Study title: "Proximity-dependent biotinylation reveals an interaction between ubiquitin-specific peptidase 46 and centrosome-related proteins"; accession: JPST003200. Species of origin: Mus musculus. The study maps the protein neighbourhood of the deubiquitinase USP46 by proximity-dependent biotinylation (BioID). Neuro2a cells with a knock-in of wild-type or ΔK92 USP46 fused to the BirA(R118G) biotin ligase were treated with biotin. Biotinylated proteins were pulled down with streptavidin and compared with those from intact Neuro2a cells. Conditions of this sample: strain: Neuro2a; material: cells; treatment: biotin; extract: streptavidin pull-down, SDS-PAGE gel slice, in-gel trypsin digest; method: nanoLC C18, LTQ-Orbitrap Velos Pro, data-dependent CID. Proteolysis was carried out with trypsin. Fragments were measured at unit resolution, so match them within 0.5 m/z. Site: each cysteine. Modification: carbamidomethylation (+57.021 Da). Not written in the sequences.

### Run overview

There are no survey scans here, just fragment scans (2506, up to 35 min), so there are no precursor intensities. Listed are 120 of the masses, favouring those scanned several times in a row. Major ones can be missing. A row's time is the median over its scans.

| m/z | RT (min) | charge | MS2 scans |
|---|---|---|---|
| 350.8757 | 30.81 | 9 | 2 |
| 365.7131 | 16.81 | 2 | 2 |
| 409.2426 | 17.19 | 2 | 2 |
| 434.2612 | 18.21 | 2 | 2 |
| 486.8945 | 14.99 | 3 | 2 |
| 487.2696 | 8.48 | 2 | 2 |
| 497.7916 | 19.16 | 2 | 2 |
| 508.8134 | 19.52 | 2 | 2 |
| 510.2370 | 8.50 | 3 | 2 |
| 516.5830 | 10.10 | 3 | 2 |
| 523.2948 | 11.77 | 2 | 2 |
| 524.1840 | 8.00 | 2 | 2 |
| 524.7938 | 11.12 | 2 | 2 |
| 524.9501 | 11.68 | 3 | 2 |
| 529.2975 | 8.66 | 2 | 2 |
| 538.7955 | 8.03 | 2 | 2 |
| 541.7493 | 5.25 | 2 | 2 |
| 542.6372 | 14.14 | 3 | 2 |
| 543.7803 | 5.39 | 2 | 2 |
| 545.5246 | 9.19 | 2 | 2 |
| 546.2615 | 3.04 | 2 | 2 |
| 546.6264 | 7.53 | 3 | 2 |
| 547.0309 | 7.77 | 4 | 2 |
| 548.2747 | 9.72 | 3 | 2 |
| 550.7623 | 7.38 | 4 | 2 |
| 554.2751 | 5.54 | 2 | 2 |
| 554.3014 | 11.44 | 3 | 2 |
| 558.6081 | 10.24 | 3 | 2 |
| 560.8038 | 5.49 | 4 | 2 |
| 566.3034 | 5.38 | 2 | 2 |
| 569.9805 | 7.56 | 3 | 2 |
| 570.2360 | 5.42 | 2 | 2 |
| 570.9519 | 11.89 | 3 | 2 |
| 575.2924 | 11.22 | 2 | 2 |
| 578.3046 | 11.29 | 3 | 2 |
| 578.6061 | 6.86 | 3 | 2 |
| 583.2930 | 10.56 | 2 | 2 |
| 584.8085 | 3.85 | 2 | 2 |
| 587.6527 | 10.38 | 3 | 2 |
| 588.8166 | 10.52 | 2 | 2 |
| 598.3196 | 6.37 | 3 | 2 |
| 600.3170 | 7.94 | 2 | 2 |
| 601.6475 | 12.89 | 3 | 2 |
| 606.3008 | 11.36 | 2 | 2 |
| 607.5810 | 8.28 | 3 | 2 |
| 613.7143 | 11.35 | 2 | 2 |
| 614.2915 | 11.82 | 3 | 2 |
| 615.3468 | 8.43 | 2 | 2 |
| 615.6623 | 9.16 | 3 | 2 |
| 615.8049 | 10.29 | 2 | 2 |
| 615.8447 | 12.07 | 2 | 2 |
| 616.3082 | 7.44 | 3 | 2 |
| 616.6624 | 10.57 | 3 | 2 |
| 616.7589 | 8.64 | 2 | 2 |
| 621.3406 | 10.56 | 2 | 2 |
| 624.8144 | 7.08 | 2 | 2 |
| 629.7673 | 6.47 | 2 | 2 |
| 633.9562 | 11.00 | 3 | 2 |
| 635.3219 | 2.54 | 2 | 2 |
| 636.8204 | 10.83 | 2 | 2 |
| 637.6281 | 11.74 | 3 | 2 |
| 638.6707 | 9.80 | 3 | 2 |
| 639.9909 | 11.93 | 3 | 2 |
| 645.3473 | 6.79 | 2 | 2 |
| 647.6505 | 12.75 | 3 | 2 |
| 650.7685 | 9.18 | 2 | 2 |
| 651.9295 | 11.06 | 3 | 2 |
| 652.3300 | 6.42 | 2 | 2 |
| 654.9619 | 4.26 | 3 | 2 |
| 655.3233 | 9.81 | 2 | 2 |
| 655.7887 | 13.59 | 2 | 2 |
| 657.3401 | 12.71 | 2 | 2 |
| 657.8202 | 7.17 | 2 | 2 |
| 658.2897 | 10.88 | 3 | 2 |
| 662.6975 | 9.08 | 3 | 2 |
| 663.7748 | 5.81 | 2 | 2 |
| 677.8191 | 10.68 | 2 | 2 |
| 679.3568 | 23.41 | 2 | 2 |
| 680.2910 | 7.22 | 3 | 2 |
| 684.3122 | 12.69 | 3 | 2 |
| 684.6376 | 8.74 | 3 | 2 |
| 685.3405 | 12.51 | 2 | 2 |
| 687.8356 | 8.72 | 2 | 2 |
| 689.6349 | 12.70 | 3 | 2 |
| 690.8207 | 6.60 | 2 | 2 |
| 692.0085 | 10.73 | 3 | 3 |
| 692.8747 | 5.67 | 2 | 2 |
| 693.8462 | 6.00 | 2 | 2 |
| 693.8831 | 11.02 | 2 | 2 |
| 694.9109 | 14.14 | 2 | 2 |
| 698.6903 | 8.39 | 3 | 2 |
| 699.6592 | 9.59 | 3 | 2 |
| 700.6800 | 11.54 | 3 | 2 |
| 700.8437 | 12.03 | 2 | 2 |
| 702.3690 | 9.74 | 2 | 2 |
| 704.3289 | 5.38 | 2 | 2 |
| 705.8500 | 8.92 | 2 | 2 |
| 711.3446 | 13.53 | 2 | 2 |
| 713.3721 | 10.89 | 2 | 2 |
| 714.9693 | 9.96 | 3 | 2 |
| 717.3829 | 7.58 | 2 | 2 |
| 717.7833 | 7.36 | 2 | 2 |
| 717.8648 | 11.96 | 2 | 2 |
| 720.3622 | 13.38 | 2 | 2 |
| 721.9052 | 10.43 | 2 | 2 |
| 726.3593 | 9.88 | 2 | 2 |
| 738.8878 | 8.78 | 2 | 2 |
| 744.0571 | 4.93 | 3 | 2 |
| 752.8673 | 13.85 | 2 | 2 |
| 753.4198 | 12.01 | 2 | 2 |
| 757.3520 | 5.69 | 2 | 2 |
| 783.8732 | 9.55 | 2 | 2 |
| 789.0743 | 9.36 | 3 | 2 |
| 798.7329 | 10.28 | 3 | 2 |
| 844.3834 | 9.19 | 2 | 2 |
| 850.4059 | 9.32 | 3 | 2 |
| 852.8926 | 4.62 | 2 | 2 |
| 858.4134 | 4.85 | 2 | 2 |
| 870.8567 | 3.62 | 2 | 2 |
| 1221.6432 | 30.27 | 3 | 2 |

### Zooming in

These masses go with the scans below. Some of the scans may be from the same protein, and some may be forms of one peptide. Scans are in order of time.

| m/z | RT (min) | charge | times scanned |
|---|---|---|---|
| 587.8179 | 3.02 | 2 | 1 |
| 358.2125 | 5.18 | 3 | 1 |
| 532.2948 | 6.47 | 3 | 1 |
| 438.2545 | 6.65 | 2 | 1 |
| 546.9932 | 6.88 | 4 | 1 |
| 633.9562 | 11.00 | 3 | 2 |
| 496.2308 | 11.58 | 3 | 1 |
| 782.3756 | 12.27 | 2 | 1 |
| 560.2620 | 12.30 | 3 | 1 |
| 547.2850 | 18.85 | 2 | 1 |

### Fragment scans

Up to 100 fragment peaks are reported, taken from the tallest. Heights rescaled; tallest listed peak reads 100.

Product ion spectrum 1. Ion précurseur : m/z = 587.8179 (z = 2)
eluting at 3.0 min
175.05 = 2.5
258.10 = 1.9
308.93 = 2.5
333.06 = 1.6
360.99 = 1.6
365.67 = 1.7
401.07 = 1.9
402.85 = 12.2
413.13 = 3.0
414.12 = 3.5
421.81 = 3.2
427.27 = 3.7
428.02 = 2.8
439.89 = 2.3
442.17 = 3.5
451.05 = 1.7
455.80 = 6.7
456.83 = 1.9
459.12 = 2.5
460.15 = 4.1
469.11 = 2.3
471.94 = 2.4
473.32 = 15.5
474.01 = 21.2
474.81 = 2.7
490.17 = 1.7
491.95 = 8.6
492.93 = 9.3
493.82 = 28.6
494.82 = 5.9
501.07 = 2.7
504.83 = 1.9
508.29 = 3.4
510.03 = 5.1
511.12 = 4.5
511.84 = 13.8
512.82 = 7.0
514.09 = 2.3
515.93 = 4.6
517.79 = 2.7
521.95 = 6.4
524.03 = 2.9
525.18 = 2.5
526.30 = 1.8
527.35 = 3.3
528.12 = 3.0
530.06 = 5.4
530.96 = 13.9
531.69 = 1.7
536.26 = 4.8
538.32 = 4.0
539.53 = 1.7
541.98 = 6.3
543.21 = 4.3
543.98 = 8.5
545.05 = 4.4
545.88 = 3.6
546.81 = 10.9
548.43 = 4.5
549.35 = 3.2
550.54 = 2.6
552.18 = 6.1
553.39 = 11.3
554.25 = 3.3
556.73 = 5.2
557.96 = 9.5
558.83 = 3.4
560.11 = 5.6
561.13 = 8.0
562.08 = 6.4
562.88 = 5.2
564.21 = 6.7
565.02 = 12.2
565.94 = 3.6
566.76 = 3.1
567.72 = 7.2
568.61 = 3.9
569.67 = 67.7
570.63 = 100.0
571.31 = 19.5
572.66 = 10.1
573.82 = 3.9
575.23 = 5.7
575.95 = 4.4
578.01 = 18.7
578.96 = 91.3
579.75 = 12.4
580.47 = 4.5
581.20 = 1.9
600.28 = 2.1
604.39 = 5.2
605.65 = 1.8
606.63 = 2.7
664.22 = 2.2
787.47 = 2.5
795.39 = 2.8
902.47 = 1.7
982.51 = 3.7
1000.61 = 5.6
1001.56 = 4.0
Putative peptide: RTVVDSEGRR
Match probability: 0.95
Also possible: -
Ion assignments: 578.96 precursor-H2O²⁺, 571.31 b5, 553.39 b5-H2O, 604.39 y5, 982.51 b9-H2O, 787.47 b7, 175.05 y1

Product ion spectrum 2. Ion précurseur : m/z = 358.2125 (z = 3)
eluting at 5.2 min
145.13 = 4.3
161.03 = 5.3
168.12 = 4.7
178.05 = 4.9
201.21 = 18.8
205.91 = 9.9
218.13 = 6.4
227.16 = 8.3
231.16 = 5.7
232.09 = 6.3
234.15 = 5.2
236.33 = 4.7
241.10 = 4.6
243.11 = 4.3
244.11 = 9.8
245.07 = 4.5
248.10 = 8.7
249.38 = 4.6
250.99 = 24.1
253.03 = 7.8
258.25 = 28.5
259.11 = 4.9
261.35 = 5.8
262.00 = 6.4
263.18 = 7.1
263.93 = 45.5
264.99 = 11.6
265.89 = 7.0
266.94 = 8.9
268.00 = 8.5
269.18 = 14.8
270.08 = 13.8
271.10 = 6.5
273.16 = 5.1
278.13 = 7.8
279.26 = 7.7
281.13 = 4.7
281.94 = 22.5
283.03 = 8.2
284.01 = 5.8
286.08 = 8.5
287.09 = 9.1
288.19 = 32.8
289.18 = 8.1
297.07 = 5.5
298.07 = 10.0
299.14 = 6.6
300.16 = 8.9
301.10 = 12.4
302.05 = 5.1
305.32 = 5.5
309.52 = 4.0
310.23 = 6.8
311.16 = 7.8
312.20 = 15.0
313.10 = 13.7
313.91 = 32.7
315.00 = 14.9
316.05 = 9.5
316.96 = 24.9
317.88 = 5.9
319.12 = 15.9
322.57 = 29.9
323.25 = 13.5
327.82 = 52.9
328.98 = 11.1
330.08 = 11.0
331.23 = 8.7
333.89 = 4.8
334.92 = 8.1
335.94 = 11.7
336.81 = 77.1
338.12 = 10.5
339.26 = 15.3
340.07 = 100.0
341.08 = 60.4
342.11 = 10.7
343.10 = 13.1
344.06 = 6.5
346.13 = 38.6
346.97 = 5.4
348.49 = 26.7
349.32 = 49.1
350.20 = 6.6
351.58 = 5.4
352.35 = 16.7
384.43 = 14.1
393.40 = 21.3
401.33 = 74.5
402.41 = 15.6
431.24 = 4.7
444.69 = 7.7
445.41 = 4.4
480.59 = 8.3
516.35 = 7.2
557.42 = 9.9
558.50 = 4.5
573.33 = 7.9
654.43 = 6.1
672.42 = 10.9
Putative peptide: SRQGSGVILR
Match probability: 0.99
Also possible: -
Ion assignments: 336.81 b7²⁺, 401.33 y3, 327.82 b7-H2O²⁺, 288.19 y2, 393.40 b8²⁺, 352.35 precursor-H2O³⁺, 402.41 y3 isotope, 672.42 b7, 557.42 y5, 244.11 b2, 287.09 b6²⁺, 227.16 b2-NH3, 573.33 b6, 516.35 b5, 558.50 y5 isotope

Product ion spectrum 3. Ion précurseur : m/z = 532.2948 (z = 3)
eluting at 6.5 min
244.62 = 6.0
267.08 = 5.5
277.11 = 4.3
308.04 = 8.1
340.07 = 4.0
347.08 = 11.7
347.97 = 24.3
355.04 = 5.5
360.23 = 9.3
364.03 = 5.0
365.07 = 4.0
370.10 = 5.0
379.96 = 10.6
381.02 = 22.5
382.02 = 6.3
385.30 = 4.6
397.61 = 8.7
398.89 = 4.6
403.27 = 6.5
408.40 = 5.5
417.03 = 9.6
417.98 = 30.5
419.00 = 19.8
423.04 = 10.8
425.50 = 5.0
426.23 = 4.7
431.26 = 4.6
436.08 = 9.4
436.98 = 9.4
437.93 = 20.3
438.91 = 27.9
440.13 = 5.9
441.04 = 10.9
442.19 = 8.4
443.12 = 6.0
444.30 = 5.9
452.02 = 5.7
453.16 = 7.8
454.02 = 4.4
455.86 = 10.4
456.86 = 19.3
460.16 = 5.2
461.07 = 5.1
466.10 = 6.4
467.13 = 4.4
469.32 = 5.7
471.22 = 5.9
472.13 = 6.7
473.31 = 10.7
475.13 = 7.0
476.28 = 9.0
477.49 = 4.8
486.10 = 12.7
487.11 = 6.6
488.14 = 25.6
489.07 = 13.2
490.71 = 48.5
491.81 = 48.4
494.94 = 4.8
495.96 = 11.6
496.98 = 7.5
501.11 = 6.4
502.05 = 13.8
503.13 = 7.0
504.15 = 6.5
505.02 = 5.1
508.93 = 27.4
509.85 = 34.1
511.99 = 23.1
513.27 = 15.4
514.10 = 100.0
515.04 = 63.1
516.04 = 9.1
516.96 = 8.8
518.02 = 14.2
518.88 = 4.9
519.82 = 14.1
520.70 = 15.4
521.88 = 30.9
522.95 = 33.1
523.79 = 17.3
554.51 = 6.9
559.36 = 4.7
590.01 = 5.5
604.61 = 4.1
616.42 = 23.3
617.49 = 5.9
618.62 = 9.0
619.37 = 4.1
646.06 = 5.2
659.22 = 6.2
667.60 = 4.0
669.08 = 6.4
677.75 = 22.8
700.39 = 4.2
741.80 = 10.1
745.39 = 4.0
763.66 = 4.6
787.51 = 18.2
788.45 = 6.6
Putative peptide: IKKVFFSEGAQANR
Match probability: 0.99
Also possible: -
Ion assignments: 490.71 y9²⁺ or b8²⁺, 509.85 b9-H2O²⁺, 488.14 y4, 616.42 b5 or y6, 417.03 y8²⁺ or b7-H2O²⁺, 360.23 y3, 618.62 b11²⁺, 469.32 b4, 559.36 y5

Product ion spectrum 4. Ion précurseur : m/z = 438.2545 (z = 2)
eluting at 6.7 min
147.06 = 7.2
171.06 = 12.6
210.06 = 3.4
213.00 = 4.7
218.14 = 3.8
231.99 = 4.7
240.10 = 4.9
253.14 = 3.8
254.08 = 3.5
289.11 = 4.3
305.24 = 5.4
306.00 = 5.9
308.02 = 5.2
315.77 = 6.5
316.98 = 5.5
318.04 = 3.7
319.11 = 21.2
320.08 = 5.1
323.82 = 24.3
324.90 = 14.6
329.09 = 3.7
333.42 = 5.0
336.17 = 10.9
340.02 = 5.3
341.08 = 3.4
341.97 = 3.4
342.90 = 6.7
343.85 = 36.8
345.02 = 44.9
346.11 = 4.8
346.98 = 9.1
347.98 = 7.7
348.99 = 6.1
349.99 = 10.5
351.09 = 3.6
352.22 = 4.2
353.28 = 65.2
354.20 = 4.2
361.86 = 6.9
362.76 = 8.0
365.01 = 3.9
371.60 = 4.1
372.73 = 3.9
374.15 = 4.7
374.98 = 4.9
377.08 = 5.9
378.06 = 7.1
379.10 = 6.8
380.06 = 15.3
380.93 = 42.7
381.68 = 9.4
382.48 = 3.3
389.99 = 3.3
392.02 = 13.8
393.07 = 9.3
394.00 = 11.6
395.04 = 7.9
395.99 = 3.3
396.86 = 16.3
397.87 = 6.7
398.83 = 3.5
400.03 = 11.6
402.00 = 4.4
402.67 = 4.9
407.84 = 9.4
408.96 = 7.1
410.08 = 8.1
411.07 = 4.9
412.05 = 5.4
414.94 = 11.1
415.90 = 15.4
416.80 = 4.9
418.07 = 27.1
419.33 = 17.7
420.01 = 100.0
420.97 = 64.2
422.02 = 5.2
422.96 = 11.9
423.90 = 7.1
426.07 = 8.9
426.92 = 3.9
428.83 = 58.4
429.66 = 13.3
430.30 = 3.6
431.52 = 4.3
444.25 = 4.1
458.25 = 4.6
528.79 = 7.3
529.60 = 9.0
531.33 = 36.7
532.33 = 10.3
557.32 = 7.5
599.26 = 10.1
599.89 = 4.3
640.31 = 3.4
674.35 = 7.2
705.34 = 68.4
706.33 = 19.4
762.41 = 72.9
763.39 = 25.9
Putative peptide: IACISLAK
Match probability: 0.90
Also possible: -
Ion assignments: 762.41 y7, 428.83 precursor-H2O²⁺, 345.02 b3, 531.33 y5, 418.07 y4, 763.39 y7 isotope, 532.33 y5 isotope, 381.68 y7²⁺, 147.06 y1, 458.25 b4, 218.14 y2, 640.31 b6-H2O

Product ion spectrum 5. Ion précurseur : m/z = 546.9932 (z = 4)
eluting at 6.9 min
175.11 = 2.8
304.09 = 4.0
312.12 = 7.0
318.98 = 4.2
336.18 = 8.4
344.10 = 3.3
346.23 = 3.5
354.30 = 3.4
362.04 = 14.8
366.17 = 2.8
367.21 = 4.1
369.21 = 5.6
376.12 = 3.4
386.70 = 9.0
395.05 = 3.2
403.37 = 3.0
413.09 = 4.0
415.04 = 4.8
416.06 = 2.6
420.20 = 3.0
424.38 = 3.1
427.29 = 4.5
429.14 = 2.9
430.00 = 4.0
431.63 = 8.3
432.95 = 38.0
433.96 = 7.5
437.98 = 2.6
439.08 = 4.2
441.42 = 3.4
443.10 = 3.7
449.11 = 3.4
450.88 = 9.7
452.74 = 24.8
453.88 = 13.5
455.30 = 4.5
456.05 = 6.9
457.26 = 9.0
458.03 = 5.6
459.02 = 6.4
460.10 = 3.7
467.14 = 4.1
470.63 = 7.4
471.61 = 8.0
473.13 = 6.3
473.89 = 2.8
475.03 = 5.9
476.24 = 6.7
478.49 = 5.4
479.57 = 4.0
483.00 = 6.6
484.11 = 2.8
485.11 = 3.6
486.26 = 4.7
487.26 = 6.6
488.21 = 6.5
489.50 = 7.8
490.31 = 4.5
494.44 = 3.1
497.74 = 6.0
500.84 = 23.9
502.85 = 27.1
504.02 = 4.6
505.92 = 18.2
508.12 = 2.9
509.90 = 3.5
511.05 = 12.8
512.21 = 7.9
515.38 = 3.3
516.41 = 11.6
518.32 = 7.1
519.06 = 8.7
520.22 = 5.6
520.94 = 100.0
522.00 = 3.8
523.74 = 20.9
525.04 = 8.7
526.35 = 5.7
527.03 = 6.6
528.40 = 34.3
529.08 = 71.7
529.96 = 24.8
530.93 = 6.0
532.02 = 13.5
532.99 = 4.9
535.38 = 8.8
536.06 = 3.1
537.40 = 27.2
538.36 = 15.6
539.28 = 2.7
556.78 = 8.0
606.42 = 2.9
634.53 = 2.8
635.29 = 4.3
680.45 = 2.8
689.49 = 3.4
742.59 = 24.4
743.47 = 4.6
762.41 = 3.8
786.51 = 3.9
Putative peptide: HGDGYRYPESGSRHTDGHR as its M+1 isotope
Match probability: 0.90
Also possible: -
Ion assignments: 502.85 y9-H2O²⁺, 312.12 y2, 369.21 y3, 367.21 b4, 175.11 y1

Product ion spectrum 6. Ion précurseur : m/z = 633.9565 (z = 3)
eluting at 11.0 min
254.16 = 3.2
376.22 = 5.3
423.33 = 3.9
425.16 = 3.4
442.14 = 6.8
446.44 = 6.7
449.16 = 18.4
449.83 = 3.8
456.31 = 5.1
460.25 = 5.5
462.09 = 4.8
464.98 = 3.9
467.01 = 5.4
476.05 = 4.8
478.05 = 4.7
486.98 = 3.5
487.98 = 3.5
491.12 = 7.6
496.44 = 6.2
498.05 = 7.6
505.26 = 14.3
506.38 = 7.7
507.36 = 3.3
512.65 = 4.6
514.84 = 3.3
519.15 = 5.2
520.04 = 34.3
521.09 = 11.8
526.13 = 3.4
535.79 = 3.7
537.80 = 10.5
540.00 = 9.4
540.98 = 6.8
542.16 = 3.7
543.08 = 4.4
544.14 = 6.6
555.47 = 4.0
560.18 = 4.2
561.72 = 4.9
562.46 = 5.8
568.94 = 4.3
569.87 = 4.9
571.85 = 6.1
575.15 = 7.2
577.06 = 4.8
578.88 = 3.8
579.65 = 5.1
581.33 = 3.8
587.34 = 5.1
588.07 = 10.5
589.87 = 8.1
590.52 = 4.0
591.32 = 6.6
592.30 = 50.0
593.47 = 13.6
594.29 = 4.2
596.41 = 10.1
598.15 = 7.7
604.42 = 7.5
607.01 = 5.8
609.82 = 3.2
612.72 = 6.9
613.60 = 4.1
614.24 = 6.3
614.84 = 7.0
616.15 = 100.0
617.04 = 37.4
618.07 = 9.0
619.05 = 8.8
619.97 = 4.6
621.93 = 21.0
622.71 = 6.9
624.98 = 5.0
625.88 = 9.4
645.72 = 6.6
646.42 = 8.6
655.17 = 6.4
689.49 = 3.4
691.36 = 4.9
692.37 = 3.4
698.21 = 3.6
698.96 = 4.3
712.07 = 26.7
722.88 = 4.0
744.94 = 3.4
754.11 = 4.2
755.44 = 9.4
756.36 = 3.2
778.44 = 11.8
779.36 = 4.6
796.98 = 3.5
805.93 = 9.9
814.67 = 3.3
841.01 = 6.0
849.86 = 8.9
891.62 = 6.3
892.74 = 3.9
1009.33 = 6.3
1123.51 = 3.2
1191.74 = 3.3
Putative peptide: DSSTSPGDYVLSVSENSR
Match probability: 0.99
Also possible: -
Ion assignments: 592.30 y5, 712.07 y13²⁺, 505.26 y4, 593.47 y5 isotope, 778.44 y7, 596.41 b12-H2O²⁺, 805.93 y15²⁺, 625.88 y11-H2O²⁺, 755.44 y14²⁺, 849.86 y16²⁺, 891.62 y8, 376.22 y3, 691.36 y6, 779.36 y7 isotope, 892.74 y8 isotope

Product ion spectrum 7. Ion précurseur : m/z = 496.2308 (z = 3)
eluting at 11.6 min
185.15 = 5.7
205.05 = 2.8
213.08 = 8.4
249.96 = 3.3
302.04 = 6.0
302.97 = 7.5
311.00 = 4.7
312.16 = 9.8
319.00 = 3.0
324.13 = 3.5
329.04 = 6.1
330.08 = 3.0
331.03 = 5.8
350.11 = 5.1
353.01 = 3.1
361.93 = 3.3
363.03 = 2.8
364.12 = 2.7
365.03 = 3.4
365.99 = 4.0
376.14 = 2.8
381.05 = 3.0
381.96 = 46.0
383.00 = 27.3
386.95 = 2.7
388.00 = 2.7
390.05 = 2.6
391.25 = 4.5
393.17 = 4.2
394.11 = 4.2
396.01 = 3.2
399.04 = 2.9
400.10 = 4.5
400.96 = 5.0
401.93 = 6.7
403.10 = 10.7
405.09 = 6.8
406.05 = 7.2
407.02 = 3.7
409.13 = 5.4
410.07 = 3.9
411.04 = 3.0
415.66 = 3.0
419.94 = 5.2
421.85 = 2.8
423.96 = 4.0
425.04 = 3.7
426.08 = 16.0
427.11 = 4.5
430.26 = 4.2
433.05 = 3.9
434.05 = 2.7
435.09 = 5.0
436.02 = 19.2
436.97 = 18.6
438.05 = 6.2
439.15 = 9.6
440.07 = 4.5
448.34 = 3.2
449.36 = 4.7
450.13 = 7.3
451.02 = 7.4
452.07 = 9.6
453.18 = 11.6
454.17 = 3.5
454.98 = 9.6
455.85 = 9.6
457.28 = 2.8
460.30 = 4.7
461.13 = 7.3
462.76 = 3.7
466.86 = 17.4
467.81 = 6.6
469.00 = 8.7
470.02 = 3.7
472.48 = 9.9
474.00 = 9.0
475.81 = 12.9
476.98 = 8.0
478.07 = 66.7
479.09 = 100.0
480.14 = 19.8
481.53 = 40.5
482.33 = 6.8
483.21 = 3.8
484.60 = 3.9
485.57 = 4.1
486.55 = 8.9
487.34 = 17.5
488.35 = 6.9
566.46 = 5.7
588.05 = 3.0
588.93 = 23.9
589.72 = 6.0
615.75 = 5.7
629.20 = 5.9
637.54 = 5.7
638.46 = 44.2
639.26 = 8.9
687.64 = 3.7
Putative peptide: ETAQTDSPQPQER
Match probability: 0.75
Also possible: -
Ion assignments: 479.09 y8²⁺, 213.08 b2-H2O, 302.04 b3, 430.26 b4

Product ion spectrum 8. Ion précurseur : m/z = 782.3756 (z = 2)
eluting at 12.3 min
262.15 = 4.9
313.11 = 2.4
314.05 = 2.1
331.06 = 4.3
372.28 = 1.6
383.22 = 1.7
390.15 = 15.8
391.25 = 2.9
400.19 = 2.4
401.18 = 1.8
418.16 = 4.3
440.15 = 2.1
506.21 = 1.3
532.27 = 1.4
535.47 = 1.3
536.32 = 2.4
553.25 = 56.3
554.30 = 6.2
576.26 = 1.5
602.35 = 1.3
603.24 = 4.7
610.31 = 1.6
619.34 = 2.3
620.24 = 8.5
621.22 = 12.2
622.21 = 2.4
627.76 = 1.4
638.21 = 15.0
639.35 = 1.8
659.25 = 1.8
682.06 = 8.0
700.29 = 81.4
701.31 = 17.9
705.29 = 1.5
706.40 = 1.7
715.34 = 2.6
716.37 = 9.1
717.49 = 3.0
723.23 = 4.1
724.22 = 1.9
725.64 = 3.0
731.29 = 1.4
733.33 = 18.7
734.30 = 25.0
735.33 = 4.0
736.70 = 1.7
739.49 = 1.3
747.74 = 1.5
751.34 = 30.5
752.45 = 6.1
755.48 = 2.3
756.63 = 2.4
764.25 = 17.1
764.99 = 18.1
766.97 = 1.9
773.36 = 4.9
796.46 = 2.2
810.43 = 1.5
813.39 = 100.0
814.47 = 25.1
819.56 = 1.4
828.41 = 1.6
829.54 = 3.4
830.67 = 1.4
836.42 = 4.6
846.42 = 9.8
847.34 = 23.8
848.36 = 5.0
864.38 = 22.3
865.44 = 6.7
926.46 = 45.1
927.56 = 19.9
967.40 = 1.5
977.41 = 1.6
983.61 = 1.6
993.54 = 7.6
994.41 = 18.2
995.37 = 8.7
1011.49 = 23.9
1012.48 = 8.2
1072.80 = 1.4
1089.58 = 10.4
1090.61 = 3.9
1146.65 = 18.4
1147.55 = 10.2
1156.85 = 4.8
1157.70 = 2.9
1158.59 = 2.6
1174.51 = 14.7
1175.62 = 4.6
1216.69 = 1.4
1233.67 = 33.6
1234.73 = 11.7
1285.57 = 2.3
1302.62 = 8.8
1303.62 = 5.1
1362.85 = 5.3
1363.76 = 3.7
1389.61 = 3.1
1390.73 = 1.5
Putative peptide: NSESGYILFYQSR
Match probability: 0.99
Also possible: -
Ion assignments: 813.39 y6, 700.29 y5, 553.25 y4, 926.46 y7, 1233.67 y10, 751.34 b7, 814.47 y6 isotope, 734.30 b7-NH3, 1011.49 b9, 847.34 b8-NH3, 864.38 b8, 927.56 y7 isotope, 733.33 b7-H2O, 1146.65 y9, 994.41 b9-NH3, 701.31 y5 isotope, 390.15 y3, 638.21 b6, 1174.51 b10, 621.22 b6-NH3, 1234.73 y10 isotope, 1089.58 y8, 1147.55 y9 isotope, 846.42 b8-H2O, 716.37 y12-H2O²⁺, 1302.62 b11, 995.37 b9-NH3 isotope, 620.24 b6-H2O, 1012.48 b9 isotope, 993.54 b9-H2O, 865.44 b8 isotope, 554.30 y4 isotope, 752.45 b7 isotope, 1303.62 b11 isotope, 848.36 b8-NH3 isotope, 773.36 precursor-H2O²⁺, 262.15 y2, 1175.62 b10 isotope, 836.42 a8, 331.06 b3, 418.16 b4, 735.33 b7-NH3 isotope, 1090.61 y8 isotope, 1389.61 b12, 391.25 y3 isotope, 622.21 b6-NH3 isotope, 313.11 b3-H2O, 400.19 b4-H2O, 1285.57 b11-NH3, 796.46 y6-NH3, 639.35 b6 isotope, 1390.73 b12 isotope

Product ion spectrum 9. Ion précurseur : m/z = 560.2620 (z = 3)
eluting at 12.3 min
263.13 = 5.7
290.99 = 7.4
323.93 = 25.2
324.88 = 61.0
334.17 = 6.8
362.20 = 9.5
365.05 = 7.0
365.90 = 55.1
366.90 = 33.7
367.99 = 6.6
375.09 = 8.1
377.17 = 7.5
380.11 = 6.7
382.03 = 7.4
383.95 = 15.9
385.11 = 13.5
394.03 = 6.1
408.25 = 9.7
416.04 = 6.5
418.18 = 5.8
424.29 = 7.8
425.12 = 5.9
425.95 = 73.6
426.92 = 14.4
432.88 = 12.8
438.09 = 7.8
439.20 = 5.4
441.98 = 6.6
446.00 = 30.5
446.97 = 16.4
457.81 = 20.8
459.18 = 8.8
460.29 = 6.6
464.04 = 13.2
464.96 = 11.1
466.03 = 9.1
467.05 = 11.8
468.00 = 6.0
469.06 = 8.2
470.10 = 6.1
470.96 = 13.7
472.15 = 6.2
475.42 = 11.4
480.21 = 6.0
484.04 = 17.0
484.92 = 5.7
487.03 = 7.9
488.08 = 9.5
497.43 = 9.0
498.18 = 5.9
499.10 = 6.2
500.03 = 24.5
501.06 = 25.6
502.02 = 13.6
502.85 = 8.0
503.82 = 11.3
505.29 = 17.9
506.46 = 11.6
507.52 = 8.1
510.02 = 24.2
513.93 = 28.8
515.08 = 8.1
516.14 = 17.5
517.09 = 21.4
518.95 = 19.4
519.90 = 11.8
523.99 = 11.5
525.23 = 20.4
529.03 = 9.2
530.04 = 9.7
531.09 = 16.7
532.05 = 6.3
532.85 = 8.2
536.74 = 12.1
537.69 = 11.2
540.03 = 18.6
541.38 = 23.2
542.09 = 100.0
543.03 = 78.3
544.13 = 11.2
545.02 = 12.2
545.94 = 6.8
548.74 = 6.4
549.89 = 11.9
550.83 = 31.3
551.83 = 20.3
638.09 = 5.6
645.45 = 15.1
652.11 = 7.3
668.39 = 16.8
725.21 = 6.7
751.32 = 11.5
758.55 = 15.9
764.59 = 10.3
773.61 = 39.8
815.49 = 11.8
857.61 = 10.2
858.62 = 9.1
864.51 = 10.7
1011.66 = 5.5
Relative to scan 8, the neutral mass is about 115.03 Da heavier. Recurring here: that scan's b4, b7, b8 and b9. Moved by the same mass: scan 8's y2 to 377.17 (y3 here), y3 to 505.29 (y4 here), y4 to 668.39 (y5 here), y5 to 815.49 (y6 here).
Putative peptide: NSESGYILFYQSRD
Match probability: 0.90
Also possible: -
Ion assignments: 773.61 b13²⁺, 505.29 y4, 668.39 y5, 432.88 b8²⁺, 815.49 y6, 751.32 b7, 864.51 b8, 377.17 y3, 418.18 b4, 1011.66 b9

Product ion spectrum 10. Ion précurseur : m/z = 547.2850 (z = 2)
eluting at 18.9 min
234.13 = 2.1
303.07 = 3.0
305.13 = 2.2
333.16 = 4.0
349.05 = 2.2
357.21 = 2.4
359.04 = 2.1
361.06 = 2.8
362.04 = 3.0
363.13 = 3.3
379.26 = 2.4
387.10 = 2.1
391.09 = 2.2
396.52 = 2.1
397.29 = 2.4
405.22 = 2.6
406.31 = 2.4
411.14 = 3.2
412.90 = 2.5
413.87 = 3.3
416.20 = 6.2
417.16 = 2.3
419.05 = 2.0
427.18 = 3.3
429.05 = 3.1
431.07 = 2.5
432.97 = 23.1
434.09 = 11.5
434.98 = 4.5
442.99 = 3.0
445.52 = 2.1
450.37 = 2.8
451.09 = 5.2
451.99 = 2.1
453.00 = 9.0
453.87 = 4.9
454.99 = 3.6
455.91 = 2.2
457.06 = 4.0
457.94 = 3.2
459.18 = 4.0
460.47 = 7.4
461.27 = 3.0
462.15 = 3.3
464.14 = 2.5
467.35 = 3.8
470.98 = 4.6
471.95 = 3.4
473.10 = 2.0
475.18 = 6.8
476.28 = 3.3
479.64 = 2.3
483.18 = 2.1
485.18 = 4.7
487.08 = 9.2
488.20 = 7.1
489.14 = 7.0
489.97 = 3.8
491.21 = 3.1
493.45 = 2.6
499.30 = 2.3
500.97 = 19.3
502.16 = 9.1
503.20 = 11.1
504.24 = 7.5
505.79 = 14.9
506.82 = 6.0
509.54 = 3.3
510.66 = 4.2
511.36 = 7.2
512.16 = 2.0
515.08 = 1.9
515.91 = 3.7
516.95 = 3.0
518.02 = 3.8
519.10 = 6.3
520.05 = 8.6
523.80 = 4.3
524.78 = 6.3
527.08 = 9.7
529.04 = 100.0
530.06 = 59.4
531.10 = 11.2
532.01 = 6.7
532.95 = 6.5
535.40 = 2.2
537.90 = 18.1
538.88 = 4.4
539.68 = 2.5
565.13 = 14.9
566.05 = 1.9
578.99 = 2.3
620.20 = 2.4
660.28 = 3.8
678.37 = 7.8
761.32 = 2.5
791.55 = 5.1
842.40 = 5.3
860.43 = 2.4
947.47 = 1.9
Putative peptide: (+42.01)-MEILMTVSK
Match probability: 0.99
Also possible: -
Ion assignments: 529.04 b4, 537.90 precursor-H2O²⁺, 565.13 y5, 333.16 y3, 303.07 b2, 761.32 b6, 860.43 b7, 234.13 y2, 566.05 y5 isotope

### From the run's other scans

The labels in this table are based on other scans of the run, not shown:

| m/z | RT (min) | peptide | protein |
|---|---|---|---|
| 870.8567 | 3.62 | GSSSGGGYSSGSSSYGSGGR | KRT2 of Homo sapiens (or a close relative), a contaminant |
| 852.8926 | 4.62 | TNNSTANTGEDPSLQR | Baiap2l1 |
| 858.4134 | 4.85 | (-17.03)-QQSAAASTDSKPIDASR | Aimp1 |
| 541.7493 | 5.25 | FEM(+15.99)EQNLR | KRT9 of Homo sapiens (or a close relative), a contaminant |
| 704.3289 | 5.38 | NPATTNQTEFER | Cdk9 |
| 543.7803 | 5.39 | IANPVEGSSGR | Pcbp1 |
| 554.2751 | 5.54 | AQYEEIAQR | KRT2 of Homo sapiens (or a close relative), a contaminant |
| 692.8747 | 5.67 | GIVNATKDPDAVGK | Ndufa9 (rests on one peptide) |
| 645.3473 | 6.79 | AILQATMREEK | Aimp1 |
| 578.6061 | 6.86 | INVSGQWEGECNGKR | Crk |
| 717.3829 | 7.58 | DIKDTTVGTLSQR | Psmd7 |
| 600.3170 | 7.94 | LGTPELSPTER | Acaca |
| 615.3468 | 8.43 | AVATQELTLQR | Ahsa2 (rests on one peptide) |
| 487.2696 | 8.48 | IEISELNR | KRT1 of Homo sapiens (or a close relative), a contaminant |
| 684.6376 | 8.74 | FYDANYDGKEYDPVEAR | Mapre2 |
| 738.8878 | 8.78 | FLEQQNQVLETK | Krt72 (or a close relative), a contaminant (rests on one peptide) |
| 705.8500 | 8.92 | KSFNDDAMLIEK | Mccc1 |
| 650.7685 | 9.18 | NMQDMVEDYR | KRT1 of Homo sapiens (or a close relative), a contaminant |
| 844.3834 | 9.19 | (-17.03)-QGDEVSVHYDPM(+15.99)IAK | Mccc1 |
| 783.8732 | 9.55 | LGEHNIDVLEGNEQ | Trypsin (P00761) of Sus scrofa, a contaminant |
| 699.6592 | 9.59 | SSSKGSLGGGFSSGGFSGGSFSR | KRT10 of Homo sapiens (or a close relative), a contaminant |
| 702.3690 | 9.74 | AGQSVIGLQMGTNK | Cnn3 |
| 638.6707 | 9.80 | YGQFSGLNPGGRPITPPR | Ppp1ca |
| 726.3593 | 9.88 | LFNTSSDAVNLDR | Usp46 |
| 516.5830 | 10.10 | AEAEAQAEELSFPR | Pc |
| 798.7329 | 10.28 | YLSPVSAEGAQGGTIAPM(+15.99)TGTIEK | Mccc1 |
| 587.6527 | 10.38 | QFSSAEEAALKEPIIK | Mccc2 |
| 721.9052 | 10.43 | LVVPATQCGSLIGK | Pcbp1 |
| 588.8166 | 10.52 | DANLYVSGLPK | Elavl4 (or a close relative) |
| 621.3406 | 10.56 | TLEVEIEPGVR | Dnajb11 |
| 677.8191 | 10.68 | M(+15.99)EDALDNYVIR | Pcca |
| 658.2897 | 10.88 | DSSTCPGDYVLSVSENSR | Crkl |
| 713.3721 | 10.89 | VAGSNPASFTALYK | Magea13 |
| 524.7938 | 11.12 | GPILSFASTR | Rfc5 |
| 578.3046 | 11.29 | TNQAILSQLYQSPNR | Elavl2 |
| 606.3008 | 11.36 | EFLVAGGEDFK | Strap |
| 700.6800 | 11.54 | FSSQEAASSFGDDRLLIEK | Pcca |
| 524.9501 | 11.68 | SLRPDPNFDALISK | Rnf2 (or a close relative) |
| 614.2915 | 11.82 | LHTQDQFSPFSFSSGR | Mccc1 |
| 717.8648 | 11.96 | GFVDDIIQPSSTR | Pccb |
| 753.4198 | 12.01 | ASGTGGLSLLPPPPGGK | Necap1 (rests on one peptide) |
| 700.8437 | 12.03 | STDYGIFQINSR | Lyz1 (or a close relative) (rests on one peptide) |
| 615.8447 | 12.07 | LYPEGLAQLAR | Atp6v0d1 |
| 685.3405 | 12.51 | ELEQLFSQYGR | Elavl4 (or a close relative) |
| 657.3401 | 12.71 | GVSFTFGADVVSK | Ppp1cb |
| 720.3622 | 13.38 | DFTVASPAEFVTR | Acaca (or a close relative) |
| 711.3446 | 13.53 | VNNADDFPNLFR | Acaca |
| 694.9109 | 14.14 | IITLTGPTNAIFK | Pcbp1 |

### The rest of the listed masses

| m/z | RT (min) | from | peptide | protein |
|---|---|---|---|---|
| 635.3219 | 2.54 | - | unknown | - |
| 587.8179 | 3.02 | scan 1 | RTVVDSEGRR | Hax1 |
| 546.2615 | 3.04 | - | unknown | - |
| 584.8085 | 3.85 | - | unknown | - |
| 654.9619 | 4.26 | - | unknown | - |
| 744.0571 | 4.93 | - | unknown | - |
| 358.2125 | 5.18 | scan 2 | SRQGSGVILR | Crk |
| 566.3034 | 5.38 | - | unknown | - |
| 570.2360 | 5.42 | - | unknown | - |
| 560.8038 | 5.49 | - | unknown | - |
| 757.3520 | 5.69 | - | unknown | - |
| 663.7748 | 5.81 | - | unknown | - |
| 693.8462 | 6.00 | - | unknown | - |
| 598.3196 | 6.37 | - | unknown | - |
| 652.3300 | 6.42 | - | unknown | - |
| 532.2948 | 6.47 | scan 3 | IKKVFFSEGAQANR | Mccc1 |
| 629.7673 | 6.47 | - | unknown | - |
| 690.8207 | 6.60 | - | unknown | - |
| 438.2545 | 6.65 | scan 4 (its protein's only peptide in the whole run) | IACISLAK | Dhx34 (rests on one peptide) |
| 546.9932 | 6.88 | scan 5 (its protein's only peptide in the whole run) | HGDGYRYPESGSRHTDGHR as its M+1 isotope | Ddx42 (rests on one peptide) |
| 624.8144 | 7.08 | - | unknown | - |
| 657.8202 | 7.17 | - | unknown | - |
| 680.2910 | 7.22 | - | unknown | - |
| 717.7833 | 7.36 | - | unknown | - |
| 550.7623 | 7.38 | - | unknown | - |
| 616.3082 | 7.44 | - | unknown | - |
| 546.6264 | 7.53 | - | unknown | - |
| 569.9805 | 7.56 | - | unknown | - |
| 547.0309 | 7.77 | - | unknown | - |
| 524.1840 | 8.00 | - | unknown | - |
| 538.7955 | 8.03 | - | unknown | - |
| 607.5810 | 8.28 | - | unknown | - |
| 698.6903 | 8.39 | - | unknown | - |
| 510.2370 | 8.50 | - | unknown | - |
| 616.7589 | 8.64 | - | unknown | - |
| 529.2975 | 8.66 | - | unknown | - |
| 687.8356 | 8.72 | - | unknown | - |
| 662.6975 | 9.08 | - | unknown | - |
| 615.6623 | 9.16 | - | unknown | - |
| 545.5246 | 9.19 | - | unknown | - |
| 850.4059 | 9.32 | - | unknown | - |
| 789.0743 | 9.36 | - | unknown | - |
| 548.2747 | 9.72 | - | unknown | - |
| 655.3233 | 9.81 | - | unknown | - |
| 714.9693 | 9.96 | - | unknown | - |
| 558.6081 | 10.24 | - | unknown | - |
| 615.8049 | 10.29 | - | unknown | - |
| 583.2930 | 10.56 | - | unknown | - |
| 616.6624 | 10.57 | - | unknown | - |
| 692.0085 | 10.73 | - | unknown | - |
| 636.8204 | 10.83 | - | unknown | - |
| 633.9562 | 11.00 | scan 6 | DSSTSPGDYVLSVSENSR | Crk |
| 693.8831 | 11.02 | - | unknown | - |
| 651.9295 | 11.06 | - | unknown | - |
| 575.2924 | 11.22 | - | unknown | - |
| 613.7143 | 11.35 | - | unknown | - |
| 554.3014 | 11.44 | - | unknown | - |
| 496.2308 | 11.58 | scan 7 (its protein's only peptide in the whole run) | ETAQTDSPQPQER (uncertain) | Cracd, if the peptide is right (rests on one peptide) |
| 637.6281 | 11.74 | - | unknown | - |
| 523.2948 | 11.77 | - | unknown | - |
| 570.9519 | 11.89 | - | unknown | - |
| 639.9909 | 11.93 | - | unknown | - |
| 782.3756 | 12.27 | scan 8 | NSESGYILFYQSR | Usp12 (or a close relative) |
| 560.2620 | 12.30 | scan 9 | NSESGYILFYQSRD | Usp12 |
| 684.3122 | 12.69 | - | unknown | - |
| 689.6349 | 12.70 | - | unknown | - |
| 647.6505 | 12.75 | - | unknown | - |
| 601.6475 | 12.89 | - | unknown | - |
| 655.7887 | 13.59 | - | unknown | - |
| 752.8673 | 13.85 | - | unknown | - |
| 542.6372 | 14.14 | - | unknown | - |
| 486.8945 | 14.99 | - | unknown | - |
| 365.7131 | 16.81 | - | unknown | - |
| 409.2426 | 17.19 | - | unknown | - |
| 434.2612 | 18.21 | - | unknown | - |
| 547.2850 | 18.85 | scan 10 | (+42.01)-MEILMTVSK | Usp12 |
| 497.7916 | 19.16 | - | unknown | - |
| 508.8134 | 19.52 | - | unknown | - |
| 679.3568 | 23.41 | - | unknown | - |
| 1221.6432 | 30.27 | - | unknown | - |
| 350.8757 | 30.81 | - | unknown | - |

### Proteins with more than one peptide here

- Scans 2 and 6: 2 peptides of Adapter molecule crk (Crk, Q64010). These scans cover residues 39-56 and 121-130 of its 304 residues.
- Scans 8, 9 and 10: 3 peptides of Ubiquitin carboxyl-terminal hydrolase 12 (Usp12, Q9D9M2). These scans cover residues 1-9 and 357-370 of its 370 residues. 1 of the peptides could also come from a close relative.